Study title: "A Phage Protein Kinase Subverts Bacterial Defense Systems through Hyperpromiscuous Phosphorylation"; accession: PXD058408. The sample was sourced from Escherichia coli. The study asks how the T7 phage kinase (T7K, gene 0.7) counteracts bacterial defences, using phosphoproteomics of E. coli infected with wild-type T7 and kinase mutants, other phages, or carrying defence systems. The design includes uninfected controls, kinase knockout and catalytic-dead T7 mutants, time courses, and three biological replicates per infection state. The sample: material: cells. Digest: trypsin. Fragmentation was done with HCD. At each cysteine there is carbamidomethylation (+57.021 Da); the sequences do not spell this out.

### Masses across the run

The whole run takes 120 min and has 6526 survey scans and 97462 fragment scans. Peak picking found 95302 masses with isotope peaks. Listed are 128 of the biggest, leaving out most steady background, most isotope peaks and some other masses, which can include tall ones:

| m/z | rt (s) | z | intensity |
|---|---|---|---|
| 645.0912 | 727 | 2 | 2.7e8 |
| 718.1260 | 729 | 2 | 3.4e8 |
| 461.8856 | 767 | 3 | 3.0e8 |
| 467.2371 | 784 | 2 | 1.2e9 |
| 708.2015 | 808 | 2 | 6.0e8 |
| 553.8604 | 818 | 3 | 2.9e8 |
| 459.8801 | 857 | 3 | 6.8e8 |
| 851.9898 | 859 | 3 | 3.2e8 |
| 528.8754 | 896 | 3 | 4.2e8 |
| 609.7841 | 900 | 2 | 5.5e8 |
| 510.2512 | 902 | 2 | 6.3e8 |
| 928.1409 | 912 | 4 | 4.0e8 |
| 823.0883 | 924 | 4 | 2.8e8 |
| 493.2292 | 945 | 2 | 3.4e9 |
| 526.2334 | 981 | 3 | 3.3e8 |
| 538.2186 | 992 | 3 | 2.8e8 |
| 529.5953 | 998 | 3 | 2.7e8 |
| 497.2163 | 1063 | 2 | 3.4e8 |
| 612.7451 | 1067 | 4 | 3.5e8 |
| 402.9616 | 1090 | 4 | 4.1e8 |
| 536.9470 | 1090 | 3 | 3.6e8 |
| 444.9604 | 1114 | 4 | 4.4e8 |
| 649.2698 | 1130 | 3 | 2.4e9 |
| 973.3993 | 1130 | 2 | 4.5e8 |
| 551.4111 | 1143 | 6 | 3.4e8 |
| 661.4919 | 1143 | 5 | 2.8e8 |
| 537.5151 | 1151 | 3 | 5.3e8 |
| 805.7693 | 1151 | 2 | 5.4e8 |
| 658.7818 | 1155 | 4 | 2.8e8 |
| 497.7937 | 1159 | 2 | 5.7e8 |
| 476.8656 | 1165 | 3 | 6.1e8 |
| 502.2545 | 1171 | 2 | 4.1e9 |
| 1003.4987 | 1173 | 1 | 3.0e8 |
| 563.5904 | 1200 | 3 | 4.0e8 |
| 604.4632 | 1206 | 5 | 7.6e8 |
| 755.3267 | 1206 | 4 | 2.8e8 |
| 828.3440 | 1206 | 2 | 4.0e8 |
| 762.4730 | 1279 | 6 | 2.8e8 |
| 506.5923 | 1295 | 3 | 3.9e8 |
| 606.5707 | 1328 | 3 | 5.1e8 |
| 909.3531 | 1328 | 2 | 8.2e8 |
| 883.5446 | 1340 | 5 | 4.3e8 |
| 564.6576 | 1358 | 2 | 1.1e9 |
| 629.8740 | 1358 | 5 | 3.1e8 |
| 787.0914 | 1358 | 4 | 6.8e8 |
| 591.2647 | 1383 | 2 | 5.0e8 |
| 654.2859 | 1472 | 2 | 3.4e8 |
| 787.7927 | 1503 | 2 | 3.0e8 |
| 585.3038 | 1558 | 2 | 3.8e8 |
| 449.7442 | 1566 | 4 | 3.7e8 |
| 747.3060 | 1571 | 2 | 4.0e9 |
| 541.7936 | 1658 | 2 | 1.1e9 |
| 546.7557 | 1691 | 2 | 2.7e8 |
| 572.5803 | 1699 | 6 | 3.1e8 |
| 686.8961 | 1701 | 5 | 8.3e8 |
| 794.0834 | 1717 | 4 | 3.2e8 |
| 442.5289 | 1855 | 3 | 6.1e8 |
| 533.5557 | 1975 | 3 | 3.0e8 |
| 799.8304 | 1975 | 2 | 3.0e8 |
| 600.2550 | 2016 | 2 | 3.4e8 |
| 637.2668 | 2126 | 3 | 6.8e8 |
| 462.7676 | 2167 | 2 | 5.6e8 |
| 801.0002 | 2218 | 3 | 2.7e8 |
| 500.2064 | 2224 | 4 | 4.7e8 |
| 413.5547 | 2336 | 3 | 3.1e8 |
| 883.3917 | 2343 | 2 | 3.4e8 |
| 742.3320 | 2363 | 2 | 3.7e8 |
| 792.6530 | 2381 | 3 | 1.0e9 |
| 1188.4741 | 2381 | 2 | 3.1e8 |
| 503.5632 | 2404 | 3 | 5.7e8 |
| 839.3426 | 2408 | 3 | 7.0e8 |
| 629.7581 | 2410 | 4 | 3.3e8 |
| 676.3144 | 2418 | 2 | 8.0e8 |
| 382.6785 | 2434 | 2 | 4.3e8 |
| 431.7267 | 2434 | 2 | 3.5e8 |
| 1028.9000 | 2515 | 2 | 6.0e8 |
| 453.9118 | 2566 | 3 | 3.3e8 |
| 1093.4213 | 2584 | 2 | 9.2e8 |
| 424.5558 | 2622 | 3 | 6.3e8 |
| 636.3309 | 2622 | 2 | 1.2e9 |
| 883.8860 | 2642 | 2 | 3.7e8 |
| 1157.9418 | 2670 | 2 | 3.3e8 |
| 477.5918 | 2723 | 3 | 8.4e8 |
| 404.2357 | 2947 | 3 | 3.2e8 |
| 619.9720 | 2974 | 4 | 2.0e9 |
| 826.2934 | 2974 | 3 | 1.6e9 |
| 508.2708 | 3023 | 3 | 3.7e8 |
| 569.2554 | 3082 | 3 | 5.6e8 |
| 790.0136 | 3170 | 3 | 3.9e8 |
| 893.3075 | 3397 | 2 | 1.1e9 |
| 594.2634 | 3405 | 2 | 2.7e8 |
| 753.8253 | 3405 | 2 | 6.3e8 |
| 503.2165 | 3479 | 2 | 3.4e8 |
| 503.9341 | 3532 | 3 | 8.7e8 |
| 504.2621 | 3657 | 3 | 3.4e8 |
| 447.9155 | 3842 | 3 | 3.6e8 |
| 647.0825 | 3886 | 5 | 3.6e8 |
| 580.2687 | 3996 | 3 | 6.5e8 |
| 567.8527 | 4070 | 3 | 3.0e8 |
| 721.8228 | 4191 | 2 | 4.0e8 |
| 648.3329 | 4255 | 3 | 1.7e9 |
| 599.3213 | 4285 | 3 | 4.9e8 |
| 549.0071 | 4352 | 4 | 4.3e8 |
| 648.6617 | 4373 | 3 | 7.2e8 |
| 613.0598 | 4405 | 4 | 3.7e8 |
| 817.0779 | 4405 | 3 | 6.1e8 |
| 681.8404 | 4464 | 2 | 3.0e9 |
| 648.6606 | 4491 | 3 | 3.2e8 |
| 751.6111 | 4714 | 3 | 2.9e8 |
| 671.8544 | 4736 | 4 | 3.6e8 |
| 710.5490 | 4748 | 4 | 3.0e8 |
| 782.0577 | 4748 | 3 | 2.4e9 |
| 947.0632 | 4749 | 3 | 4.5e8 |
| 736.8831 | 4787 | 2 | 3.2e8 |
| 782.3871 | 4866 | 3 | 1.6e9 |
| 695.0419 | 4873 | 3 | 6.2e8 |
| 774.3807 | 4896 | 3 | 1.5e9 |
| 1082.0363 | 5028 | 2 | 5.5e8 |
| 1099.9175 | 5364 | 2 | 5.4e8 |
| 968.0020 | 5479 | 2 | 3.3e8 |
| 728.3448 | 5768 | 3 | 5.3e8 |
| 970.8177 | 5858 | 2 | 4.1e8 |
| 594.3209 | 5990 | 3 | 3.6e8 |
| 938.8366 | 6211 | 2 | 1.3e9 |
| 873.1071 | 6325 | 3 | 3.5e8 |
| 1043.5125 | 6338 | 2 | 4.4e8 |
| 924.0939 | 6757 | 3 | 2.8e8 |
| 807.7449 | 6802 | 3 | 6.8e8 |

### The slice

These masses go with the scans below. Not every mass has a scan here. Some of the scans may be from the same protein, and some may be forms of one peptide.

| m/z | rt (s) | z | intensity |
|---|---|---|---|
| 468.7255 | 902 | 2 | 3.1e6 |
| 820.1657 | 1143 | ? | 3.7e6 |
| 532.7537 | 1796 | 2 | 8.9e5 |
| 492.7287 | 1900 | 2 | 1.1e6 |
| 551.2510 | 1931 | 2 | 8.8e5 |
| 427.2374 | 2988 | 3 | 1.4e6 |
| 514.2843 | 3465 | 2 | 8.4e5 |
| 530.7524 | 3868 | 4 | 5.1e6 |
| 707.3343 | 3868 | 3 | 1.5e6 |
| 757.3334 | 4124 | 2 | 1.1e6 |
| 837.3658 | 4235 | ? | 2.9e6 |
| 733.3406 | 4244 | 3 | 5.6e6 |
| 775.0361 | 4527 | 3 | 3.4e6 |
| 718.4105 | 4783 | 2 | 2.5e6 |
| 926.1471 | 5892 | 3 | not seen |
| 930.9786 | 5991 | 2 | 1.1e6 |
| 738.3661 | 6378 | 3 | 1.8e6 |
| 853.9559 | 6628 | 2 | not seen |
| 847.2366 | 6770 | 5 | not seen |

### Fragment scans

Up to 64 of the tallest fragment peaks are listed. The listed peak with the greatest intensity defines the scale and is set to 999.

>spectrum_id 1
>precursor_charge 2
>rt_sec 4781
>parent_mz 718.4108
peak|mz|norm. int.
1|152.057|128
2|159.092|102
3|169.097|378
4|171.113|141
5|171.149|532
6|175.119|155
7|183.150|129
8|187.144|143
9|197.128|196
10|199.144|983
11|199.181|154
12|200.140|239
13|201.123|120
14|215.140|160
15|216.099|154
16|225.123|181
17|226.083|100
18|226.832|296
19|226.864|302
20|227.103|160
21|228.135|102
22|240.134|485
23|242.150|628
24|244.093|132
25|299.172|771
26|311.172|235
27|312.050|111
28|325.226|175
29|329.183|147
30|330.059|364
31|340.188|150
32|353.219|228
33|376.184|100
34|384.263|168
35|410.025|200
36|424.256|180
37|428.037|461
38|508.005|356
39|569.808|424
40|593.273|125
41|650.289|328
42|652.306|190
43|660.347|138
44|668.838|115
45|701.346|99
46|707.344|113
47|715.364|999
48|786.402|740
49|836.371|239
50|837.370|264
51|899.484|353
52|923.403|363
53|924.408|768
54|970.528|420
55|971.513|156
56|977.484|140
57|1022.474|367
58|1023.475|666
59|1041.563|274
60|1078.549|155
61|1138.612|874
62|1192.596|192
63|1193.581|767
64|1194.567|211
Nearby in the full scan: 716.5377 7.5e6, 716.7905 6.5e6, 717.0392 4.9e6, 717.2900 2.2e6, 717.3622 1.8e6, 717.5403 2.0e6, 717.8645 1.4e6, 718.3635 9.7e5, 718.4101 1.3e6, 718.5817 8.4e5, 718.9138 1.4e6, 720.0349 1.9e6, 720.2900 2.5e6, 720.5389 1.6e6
First choice: VVVPAAIAPEINDK
P(correct): 99%
Source protein: D-alanine--D-alanine ligase A (ddlA, P0A6J9)
Ion assignments: a2 (171.15), b2 (199.14), internal PAA (240.13), internal PEI (340.19), internal PAAI (353.22), y3 (376.18), internal PAAIA (424.26), y11 2+ (569.81), y6 (715.36), y7 (786.40), y8 (899.48), y9 (970.53), y10 (1041.56), y11 (1138.61)

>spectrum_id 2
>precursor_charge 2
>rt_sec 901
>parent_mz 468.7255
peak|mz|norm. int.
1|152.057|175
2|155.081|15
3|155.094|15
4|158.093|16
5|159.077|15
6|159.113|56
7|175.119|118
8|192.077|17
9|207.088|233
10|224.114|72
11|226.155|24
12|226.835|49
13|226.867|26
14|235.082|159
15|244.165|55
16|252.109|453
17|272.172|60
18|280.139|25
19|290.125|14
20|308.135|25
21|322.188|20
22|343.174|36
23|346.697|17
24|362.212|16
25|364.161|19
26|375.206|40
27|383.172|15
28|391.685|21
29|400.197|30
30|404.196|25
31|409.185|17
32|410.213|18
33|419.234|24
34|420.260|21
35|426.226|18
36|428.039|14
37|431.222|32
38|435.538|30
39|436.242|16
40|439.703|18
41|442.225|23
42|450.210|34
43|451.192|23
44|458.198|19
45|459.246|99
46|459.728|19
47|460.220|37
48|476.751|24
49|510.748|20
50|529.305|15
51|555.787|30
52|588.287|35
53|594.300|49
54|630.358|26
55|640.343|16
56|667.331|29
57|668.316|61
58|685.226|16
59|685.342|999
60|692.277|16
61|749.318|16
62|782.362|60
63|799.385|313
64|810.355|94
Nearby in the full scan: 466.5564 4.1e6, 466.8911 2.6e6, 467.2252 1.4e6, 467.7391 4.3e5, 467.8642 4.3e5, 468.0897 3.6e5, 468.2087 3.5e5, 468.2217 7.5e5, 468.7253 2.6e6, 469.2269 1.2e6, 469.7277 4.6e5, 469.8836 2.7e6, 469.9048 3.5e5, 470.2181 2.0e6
First choice: HNPEHFR
P(correct): 99%
Source protein: 1-deoxy-D-xylulose 5-phosphate reductoisomerase (dxr, Q8X8Y1)
Ion assignments: y1-NH3 (158.09), y1 (175.12), a2 (224.11), b2-NH3 (235.08), b2 (252.11), b5 2+ (308.14), y2 (322.19), y5 2+ (343.17), internal PEH (364.16), y6-NH3 2+ (391.69), y6 2+ (400.20), y3 (459.25), y4 (588.29), y5-H2O (667.33), y5-NH3 (668.32), y5 (685.34), y6-NH3 (782.36), y6 (799.39)

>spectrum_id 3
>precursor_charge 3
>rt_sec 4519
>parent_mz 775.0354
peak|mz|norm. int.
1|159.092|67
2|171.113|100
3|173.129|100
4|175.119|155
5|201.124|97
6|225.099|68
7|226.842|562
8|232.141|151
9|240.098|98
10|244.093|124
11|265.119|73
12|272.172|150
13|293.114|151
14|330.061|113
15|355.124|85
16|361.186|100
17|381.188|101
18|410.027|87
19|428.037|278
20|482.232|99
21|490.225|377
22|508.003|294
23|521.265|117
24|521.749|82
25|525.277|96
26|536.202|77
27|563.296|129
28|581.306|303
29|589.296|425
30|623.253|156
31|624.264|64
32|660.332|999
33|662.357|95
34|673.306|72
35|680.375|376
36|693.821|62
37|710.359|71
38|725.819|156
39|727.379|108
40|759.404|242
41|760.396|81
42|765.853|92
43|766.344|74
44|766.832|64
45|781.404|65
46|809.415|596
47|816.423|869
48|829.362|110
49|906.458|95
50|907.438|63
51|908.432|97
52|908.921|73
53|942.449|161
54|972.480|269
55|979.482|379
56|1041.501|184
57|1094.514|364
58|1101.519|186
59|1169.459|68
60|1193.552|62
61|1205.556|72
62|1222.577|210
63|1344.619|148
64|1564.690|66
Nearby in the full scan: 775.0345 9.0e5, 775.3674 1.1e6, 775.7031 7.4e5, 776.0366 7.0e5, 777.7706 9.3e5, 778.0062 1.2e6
First choice: SHGVTVVEYEQDYGVAVEEGR
P(correct): 99%
Source protein: D-serine dehydratase (dsdA, Q8XCK5)
Ion assignments: internal VA (171.11), internal VT-CO (173.13), y1 (175.12), internal VT (201.12), b2 (225.10), y2 (232.14), internal QD (244.09), internal EY-CO (265.12), internal EY (293.11), y3 (361.19), b4 (381.19), b5 (482.23), y4 (490.23), internal YEQD (536.20), b6-H2O (563.30), b6 (581.31), y5 (589.30), y6 (660.33), b7-H2O (662.36), b7 (680.38), y7 (759.40), b8 (809.42), y8 (816.42), b17-H2O 2+ (908.43), b17-NH3 2+ (908.92), b9 (972.48), y9 (979.48), y19-NH3 2+ (1041.50), y10 (1094.51), b10 (1101.52), y11-NH3 (1205.56), y11 (1222.58), b12 (1344.62), b14 (1564.69)

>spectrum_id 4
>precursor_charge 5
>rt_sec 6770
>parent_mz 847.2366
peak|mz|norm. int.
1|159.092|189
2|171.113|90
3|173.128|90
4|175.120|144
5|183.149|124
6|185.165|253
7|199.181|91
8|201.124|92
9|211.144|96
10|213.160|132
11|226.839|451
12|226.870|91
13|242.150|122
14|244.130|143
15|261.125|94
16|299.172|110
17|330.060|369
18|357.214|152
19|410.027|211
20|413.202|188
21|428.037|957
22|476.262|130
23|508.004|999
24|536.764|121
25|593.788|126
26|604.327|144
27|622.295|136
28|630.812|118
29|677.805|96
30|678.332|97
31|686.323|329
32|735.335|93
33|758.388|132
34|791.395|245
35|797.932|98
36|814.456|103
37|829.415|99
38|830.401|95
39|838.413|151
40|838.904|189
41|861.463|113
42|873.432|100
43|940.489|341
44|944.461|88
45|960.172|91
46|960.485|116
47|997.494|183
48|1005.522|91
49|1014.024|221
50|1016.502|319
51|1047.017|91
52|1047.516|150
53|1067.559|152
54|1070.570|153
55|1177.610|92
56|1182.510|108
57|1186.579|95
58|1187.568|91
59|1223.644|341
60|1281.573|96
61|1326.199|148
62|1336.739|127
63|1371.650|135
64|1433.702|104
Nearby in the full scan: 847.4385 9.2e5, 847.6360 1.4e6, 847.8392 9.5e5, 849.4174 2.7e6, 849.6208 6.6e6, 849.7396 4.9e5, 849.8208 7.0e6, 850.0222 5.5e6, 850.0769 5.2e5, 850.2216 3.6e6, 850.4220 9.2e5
First choice: HEHQLIDAQNGQPLPTVDVIFPIVHGTLGEDGSLQGMLR
P(correct): 90%
Source protein: D-alanine--D-alanine ligase A (ddlA, P0A6J9)
Ion assignments: y1 (175.12), internal LQG (299.17), internal PTVD (413.20), y4 (476.26), b9 2+ (536.76), b10 2+ (593.79), y5 (604.33), b11 2+ (622.30), b12-NH3 2+ (677.81), b12 2+ (686.32), b6 (758.39), b14 2+ (791.40), y8 (861.46), b7 (873.43), y18 2+ (940.49), b8 (944.46), b18 2+ (997.49), y19-NH3 2+ (1005.52), y19 2+ (1014.02), b19 2+ (1047.02), b19 2+ M+1 (1047.52), y20 2+ (1070.57), y22 2+ (1177.61), b10 (1186.58), y25 2+ (1326.20), b12 (1371.65), y14 (1433.70)

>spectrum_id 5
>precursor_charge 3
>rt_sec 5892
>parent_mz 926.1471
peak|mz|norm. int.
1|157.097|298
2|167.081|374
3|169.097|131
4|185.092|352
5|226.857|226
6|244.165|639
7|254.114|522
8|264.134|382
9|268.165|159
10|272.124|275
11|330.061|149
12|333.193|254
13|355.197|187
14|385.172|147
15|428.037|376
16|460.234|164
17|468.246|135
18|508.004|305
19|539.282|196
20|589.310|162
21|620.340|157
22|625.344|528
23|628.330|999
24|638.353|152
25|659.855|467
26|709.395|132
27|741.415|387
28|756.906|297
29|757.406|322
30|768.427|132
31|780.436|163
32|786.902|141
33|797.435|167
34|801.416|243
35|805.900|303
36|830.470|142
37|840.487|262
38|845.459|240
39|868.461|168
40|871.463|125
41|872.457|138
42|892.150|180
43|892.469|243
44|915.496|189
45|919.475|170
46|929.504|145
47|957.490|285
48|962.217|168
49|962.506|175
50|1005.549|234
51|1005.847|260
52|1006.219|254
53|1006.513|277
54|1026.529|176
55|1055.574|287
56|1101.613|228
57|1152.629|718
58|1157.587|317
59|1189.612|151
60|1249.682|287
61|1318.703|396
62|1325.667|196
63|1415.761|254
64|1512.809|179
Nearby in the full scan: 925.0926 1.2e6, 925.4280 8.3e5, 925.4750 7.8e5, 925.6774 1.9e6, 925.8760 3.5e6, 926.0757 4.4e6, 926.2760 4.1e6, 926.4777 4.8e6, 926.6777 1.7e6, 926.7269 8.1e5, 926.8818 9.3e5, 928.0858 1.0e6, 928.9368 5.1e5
First choice: no confident match

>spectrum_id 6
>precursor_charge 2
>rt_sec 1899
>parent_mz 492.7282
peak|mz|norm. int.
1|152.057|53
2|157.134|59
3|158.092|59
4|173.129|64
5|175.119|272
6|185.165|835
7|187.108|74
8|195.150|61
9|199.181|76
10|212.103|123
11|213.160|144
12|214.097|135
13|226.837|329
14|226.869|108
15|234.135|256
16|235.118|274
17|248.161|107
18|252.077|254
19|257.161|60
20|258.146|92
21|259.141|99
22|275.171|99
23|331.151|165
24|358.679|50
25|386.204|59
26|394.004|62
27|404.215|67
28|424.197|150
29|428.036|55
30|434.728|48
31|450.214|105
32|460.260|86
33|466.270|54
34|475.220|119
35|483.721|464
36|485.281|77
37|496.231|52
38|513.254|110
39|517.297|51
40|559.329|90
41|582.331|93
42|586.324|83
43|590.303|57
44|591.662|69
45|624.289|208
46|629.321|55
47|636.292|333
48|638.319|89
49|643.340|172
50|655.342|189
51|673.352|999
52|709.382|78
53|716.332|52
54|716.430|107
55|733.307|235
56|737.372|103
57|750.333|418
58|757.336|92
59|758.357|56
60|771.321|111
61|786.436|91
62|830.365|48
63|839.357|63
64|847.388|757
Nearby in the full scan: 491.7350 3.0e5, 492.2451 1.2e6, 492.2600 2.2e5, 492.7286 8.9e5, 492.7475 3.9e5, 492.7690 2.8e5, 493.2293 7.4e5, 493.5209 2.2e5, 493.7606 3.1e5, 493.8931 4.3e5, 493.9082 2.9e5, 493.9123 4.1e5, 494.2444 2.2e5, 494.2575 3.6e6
First choice: HPNWSMGR
P(correct): 99%
Source protein: 1-deoxy-D-xylulose 5-phosphate reductoisomerase (dxr, Q8X8Y1)
Ion assignments: y1-NH3 (158.09), y1 (175.12), b2 (235.12), b3-H2O (331.15), y7 2+ (424.20), y4 (450.21), precursor-H2O 2+ (483.72), y5 (636.29), y6-NH3 (733.31), y6 (750.33), y7-NH3 (830.37), y7 (847.39)

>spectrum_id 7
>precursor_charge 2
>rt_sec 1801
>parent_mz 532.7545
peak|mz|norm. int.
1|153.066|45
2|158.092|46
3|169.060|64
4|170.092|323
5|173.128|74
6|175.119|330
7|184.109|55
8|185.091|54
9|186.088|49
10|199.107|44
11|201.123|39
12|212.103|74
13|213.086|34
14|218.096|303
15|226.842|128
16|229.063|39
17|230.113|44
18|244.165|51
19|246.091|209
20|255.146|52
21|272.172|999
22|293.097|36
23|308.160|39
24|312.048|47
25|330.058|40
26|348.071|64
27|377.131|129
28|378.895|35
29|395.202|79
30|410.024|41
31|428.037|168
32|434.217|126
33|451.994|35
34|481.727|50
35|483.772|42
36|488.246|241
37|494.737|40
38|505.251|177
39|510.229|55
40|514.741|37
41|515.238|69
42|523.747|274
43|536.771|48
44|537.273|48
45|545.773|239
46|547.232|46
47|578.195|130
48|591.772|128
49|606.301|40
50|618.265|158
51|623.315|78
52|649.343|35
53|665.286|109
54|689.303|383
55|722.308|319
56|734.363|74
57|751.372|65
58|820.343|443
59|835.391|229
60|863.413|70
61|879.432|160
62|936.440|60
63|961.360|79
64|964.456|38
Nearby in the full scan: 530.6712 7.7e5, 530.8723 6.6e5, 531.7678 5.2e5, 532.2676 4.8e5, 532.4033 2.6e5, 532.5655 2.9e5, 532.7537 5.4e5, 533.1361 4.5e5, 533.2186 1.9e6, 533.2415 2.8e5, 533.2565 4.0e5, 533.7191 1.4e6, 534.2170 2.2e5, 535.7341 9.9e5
First choice: QTLGCAGMAR
P(correct): 99%
Source protein: D-alanine--D-alanine ligase A (ddlA, P0A6J9)
Ion assignments: y1-NH3 (158.09), y1 (175.12), b2-H2O (212.10), b2-NH3 (213.09), b2 (230.11), y4 (434.22), y5 (505.25), precursor-H2O 2+ (523.75), y6 (665.29), y7 (722.31), y8 (835.39), y9 (936.44)

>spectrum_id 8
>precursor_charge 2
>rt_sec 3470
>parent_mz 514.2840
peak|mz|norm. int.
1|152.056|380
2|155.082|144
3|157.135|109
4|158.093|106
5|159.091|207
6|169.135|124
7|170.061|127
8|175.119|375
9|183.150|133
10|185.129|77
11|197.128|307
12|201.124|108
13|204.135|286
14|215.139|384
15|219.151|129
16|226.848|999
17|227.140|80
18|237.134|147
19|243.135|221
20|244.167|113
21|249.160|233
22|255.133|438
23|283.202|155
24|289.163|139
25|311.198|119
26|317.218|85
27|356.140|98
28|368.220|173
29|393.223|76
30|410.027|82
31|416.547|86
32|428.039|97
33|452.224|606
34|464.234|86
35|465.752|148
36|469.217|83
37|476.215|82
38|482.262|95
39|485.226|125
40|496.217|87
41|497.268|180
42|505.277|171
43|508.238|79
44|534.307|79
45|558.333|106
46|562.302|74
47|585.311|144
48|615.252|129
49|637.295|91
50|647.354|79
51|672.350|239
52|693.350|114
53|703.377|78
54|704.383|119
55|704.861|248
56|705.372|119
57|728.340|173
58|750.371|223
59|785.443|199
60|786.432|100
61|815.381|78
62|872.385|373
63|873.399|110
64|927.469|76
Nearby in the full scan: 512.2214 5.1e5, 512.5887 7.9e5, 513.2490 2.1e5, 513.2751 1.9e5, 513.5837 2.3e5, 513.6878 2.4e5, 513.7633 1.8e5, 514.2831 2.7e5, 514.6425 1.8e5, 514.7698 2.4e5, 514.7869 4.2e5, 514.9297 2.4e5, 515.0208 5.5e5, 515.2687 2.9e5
First choice: ELLSHMIGK
P(correct): 99%
Source protein: ATP-dependent RNA helicase RhlE (rhlE, P25888)
Ion assignments: y2 (204.14), a2 (215.14), b2 (243.14), y3 (317.22), y7 2+ (393.22), precursor-H2O 2+ (505.28), b5-H2O (562.30), y5 (585.31), y6 (672.35), b6-H2O (693.35), y7 (785.44)

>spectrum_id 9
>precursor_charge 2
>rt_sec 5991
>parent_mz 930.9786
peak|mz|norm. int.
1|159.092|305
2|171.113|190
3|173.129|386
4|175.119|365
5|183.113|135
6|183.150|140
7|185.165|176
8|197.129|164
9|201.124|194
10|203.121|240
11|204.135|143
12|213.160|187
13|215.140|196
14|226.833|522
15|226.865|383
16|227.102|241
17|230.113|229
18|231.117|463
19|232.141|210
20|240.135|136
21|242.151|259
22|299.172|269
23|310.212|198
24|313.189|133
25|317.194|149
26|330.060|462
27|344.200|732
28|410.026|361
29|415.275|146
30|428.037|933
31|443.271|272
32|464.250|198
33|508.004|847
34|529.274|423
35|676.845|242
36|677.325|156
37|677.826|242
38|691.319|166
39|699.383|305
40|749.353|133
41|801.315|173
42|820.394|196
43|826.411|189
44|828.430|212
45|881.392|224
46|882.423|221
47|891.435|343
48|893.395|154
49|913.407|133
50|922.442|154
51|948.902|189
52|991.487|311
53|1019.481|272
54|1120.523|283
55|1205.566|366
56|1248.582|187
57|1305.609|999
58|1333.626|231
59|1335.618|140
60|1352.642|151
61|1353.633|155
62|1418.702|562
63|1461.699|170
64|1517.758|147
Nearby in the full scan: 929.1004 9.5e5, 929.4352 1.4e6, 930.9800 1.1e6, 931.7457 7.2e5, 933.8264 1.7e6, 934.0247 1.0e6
First choice: MVLVLGQEYEGLPDAAR
P(correct): 99%
Source protein: Uncharacterized tRNA/rRNA methyltransferase YfiF (yfiF, P0AGJ6)
Ion assignments: y1 (175.12), a2 (203.12), b2 (231.12), internal LGQ (299.17), y3 (317.19), b3 (344.20), a4 (415.28), b4 (443.27), y5 (529.27), y7 (699.38), y8 (828.43), y9 (991.49), y10 (1120.52), y11 (1248.58), y12 (1305.61), y13 (1418.70), y14 (1517.76)

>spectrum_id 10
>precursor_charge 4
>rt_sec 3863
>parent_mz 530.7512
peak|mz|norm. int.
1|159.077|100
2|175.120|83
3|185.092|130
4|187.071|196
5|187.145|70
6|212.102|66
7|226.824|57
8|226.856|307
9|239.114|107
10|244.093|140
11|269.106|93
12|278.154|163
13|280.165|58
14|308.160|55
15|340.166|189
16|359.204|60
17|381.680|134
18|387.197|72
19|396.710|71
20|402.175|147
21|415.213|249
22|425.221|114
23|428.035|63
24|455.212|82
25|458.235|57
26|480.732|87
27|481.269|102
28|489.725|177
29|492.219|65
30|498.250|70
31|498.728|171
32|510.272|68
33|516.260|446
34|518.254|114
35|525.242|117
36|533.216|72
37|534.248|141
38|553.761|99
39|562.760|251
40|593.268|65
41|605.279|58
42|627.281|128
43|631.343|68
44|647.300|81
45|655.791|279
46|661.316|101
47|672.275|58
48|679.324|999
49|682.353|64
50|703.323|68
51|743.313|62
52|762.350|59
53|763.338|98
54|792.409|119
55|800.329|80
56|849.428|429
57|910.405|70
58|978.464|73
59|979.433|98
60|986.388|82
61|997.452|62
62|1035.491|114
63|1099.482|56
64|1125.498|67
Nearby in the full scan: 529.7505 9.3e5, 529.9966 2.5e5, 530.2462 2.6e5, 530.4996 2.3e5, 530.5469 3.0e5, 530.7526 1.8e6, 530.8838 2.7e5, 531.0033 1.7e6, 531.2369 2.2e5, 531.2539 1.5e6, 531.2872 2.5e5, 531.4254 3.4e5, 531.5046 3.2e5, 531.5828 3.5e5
First choice: QTLGQHDFSAGEGLYTHMK
P(correct): 99%
Source protein: Aspartate--ammonia ligase (asnA, P63624)
Ion assignments: internal SA (159.08), internal GE (187.07), b2-H2O (212.10), internal TH (239.11), internal GEG (244.09), internal HM (269.11), y2 (278.15), y5 2+ (340.17), b7-H2O 2+ (381.68), y6 2+ (396.71), internal YTH (402.18), y3 (415.21), y7 2+ (425.22), b8-H2O 2+ (455.21), y8-H2O 2+ (480.73), y4-H2O (498.25), b9-H2O 2+ (498.73), b5-H2O (510.27), y4 (516.26), y9 2+ (518.25), internal YTHM (533.22), b10-H2O 2+ (534.25), y10 2+ (553.76), b11-H2O 2+ (562.76), y16 3+ (593.27), b12-H2O 2+ (627.28), b13-H2O 2+ (655.79), y5-H2O (661.32), y5 (679.32), b7-H2O (762.35), b7-NH3 (763.34), y6 (792.41), y7 (849.43), b8-NH3 (910.41), y8 (978.46), b9-NH3 (997.45), y9 (1035.49), b11-NH3 (1125.50)

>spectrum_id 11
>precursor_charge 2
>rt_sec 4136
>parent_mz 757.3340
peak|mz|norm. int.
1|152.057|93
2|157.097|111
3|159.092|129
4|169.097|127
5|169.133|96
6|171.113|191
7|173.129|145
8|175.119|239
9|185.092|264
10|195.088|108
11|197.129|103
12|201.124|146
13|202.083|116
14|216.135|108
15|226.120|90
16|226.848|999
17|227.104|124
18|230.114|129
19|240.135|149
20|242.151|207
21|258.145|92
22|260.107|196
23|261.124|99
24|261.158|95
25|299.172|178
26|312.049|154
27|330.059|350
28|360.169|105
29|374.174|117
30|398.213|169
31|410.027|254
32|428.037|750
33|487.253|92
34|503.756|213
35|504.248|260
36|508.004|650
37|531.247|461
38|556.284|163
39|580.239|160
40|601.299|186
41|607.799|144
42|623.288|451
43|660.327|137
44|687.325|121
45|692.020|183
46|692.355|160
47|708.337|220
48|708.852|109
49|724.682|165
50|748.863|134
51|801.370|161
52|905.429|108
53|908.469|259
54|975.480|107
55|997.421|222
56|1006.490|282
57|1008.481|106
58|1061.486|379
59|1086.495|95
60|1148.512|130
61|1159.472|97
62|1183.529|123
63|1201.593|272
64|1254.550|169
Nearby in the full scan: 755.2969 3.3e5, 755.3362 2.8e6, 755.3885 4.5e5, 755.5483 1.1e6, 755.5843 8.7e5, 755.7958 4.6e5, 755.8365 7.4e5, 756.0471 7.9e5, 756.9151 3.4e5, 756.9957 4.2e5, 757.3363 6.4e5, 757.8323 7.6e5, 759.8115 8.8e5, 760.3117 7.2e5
First choice: VCASVSYQQMHGF
P(correct): 55%
Next best: another sequence or form (confidence 45%)
Source protein: D-serine dehydratase (dsdA, Q8XCK5), if the peptide is right
Ion assignments: b2 (260.11), y3 (360.17), y8 (997.42), y10 (1183.53), y11 (1254.55)

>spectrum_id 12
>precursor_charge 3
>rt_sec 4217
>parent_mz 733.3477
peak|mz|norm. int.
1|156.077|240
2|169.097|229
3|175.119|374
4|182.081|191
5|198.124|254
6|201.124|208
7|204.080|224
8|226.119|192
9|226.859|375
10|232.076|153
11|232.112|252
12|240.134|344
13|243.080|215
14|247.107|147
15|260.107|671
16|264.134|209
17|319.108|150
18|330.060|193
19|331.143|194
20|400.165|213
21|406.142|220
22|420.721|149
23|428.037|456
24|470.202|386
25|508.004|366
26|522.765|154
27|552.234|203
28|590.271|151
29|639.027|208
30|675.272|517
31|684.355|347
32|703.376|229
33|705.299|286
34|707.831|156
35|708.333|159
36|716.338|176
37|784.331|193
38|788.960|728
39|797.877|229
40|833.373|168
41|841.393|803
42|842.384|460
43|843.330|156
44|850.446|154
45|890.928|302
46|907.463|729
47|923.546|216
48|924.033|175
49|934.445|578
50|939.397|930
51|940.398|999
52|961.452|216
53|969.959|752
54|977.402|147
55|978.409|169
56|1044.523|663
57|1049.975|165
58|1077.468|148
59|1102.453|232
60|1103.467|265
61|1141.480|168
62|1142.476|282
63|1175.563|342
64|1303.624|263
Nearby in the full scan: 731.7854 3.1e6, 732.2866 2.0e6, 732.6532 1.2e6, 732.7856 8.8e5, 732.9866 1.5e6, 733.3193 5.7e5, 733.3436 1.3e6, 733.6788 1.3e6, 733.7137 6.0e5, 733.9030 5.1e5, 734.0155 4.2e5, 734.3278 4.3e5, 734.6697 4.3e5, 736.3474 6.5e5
First choice: VCASVSYQQMHGFSAEQLR
P(correct): 90%
Source protein: D-serine dehydratase (dsdA, Q8XCK5)
Ion assignments: y1 (175.12), a2 (232.11), b2 (260.11), internal CAS (319.11), b3 (331.14), b4-H2O (400.17), y9 2+ (522.77), y6 (703.38), y12-NH3 2+ (707.83), y12-NH3 2+ M+1 (708.33), y12 2+ (716.34), y13 2+ (797.88), y14 2+ (841.39), y7 (850.45), y15 2+ (890.93), y8 (907.46), y16 2+ (934.45), y17-NH3 2+ (961.45), y17 2+ (969.96), y9 (1044.52), y18 2+ (1049.98), y10 (1175.56), y11 (1303.62)

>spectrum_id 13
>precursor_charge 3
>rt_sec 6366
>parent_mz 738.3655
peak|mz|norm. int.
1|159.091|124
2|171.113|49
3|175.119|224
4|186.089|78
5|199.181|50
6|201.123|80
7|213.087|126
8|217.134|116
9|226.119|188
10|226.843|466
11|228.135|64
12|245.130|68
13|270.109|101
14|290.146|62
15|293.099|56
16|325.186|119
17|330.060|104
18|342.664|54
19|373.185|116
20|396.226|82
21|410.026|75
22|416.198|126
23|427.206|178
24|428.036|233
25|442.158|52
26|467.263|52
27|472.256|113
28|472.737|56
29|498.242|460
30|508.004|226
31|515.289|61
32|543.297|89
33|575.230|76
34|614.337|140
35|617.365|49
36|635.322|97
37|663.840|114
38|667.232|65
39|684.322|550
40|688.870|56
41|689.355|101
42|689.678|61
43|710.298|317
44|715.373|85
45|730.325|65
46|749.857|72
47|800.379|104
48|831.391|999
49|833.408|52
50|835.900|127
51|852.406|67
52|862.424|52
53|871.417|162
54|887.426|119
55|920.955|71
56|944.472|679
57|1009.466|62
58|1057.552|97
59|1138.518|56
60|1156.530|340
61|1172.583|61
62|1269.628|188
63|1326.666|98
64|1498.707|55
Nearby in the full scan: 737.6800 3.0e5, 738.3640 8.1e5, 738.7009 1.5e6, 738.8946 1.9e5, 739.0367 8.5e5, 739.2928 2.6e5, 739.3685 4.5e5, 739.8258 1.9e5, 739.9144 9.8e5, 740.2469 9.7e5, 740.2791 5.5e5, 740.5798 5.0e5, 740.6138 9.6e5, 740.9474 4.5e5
First choice: FPQVAATGDGPDIIFWAHDR
P(correct): 99%
Source protein: Maltose/maltodextrin-binding periplasmic protein (malE, P0AEY0)
Ion assignments: W immonium (159.09), internal VA (171.11), y1 (175.12), internal PD (213.09), a2 (217.13), internal PQ (226.12), internal QV (228.14), b2 (245.13), internal DGP (270.11), y2 (290.15), internal PQV (325.19), y5 2+ (342.66), b3 (373.19), internal PQVA (396.23), y6 2+ (416.20), y3 (427.21), internal PQVAA (467.26), b4 (472.26), y7 2+ (472.74), y4 (498.24), b5 (543.30), b6 (614.34), y10 2+ (635.32), y11 2+ (663.84), y5 (684.32), b7 (715.37), y13 2+ (749.86), y14 2+ (800.38), y6 (831.39), y15 2+ (835.90), y16-H2O 2+ (862.42), y16 2+ (871.42), b9 (887.43), y17 2+ (920.96), y7 (944.47), y8 (1057.55), b12-H2O (1138.52), b12 (1156.53), y9 (1172.58), y11 (1326.67), y13 (1498.71)

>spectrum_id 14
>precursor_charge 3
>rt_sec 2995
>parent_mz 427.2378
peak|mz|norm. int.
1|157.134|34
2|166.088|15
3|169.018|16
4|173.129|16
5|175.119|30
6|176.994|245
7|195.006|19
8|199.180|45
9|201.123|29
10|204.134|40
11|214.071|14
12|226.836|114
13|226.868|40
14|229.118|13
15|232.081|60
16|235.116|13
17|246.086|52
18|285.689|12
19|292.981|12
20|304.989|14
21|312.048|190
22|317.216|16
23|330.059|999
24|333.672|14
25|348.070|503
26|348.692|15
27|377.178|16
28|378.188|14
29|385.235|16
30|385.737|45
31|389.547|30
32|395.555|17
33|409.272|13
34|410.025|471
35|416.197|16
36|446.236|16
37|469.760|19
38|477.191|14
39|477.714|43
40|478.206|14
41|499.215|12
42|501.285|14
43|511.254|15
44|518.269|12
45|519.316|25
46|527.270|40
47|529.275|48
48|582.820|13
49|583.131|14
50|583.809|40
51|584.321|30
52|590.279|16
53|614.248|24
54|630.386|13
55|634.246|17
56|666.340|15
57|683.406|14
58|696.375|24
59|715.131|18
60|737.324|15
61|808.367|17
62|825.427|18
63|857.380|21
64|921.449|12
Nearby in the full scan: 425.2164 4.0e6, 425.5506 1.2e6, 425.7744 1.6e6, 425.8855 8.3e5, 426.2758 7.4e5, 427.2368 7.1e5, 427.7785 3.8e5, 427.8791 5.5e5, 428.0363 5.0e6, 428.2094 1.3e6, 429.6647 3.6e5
First choice: LLDLEHQNAVK
P(correct): 90%
Source protein: ATP-dependent RNA helicase RhlE (rhlE, P25888)
Ion assignments: a2 (199.18), y3 (317.22), y6 2+ (348.69), y8 2+ (469.76), y9-H2O 2+ (518.27), y9 2+ (527.27), y10 2+ (583.81), b5 (584.32), y6 (696.38), y7 (825.43)

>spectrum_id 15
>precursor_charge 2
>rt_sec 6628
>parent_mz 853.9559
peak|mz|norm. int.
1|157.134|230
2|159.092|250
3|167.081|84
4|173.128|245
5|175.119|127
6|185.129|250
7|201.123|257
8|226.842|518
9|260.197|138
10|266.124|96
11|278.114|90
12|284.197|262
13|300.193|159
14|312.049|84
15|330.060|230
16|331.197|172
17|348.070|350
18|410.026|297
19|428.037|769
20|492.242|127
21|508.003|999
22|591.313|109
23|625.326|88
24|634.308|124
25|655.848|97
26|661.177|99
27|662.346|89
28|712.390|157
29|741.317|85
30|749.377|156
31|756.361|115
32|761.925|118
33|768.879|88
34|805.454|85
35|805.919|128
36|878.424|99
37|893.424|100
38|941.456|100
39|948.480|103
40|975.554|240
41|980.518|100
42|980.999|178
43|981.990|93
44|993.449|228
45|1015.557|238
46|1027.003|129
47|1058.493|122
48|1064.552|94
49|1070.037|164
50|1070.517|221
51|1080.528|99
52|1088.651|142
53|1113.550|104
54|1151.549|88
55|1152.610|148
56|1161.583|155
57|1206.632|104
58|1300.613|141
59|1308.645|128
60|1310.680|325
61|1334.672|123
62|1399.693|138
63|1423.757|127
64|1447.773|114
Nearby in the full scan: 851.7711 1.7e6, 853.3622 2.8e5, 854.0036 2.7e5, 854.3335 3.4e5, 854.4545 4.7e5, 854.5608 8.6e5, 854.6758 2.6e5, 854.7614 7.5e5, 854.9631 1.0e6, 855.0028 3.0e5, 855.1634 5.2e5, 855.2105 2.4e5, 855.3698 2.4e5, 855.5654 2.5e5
First choice: SLVVFGGVSINPQMMK
P(correct): 90%
Source protein: ATP-dependent RNA helicase RhlE (rhlE, P25888)
Ion assignments: a2 (173.13), b2 (201.12), b3 (300.19), y5 (634.31), y8 (948.48), y11 (1161.58), y12 (1308.65)

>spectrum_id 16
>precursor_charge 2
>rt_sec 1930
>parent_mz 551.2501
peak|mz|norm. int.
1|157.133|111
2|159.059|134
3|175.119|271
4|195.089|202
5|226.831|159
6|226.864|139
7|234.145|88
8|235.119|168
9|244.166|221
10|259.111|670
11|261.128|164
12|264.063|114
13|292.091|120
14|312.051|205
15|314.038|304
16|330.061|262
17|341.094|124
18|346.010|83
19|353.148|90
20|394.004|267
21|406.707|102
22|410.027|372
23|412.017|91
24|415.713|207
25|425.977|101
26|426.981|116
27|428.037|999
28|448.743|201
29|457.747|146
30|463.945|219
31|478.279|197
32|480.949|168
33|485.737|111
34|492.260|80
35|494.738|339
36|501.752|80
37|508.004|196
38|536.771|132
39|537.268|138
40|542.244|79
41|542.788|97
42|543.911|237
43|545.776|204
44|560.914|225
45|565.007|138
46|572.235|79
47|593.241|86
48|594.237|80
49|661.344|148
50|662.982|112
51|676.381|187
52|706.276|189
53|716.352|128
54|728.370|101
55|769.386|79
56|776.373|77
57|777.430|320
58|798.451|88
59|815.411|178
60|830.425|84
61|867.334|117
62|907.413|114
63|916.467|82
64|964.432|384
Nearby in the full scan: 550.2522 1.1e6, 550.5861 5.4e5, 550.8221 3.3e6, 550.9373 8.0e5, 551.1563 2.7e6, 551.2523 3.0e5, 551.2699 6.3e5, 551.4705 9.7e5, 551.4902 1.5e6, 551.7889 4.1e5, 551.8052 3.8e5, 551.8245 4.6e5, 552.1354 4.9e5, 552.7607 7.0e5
First choice: HGMDWQTAR
P(correct): 90%
Source protein: Lipopolysaccharide heptosyltransferase 1 (waaC, P24173)
Ion assignments: y1 (175.12), b2 (195.09), precursor-H2O 2+ (542.24), y5 (661.34), y6 (776.37), y7 (907.41), y8 (964.43)

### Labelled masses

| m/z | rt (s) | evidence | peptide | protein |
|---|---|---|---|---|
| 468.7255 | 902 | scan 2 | HNPEHFR | dxr |
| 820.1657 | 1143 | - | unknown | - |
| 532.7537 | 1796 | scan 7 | QTLGCAGMAR | ddlA |
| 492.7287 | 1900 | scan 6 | HPNWSMGR | dxr |
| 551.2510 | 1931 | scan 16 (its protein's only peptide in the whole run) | HGMDWQTAR | waaC (rests on one peptide) |
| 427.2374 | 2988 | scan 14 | LLDLEHQNAVK | rhlE |
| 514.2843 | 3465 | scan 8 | ELLSHMIGK | rhlE |
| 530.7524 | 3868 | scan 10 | QTLGQHDFSAGEGLYTHMK | asnA |
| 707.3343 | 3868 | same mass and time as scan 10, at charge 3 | QTLGQHDFSAGEGLYTHMK | asnA |
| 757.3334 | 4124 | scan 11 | VCASVSYQQMHGF (uncertain) | dsdA, if the peptide is right |
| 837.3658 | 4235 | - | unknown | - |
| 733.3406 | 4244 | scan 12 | VCASVSYQQMHGFSAEQLR | dsdA |
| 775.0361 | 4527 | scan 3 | SHGVTVVEYEQDYGVAVEEGR | dsdA |
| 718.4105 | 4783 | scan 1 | VVVPAAIAPEINDK | ddlA |
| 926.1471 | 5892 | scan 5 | unknown | - |
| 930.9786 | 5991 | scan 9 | MVLVLGQEYEGLPDAAR | yfiF |
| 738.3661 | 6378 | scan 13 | FPQVAATGDGPDIIFWAHDR | malE |
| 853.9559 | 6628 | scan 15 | SLVVFGGVSINPQMMK | rhlE |
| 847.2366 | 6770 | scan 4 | HEHQLIDAQNGQPLPTVDVIFPIVHGTLGEDGSLQGMLR | ddlA |

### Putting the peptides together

- Scans 1, 4 and 7: 3 peptides of D-alanine--D-alanine ligase A (ddlA, P0A6J9). These scans cover residues 83-121, 268-281 and 291-300 of its 364 residues.
- Scans 2 and 6: 2 peptides of 1-deoxy-D-xylulose 5-phosphate reductoisomerase (dxr, Q8X8Y1). These scans cover residues 23-29 and 209-216 of its 398 residues.
- Scans 3 and 12: 2 peptides of D-serine dehydratase (dsdA, Q8XCK5). These scans cover residues 204-224 and 397-415 of its 442 residues. Scan 11 may belong here too.
- Scans 8, 14 and 15: 3 peptides of ATP-dependent RNA helicase RhlE (rhlE, P25888). These scans cover residues 106-121, 136-146 and 234-242 of its 454 residues.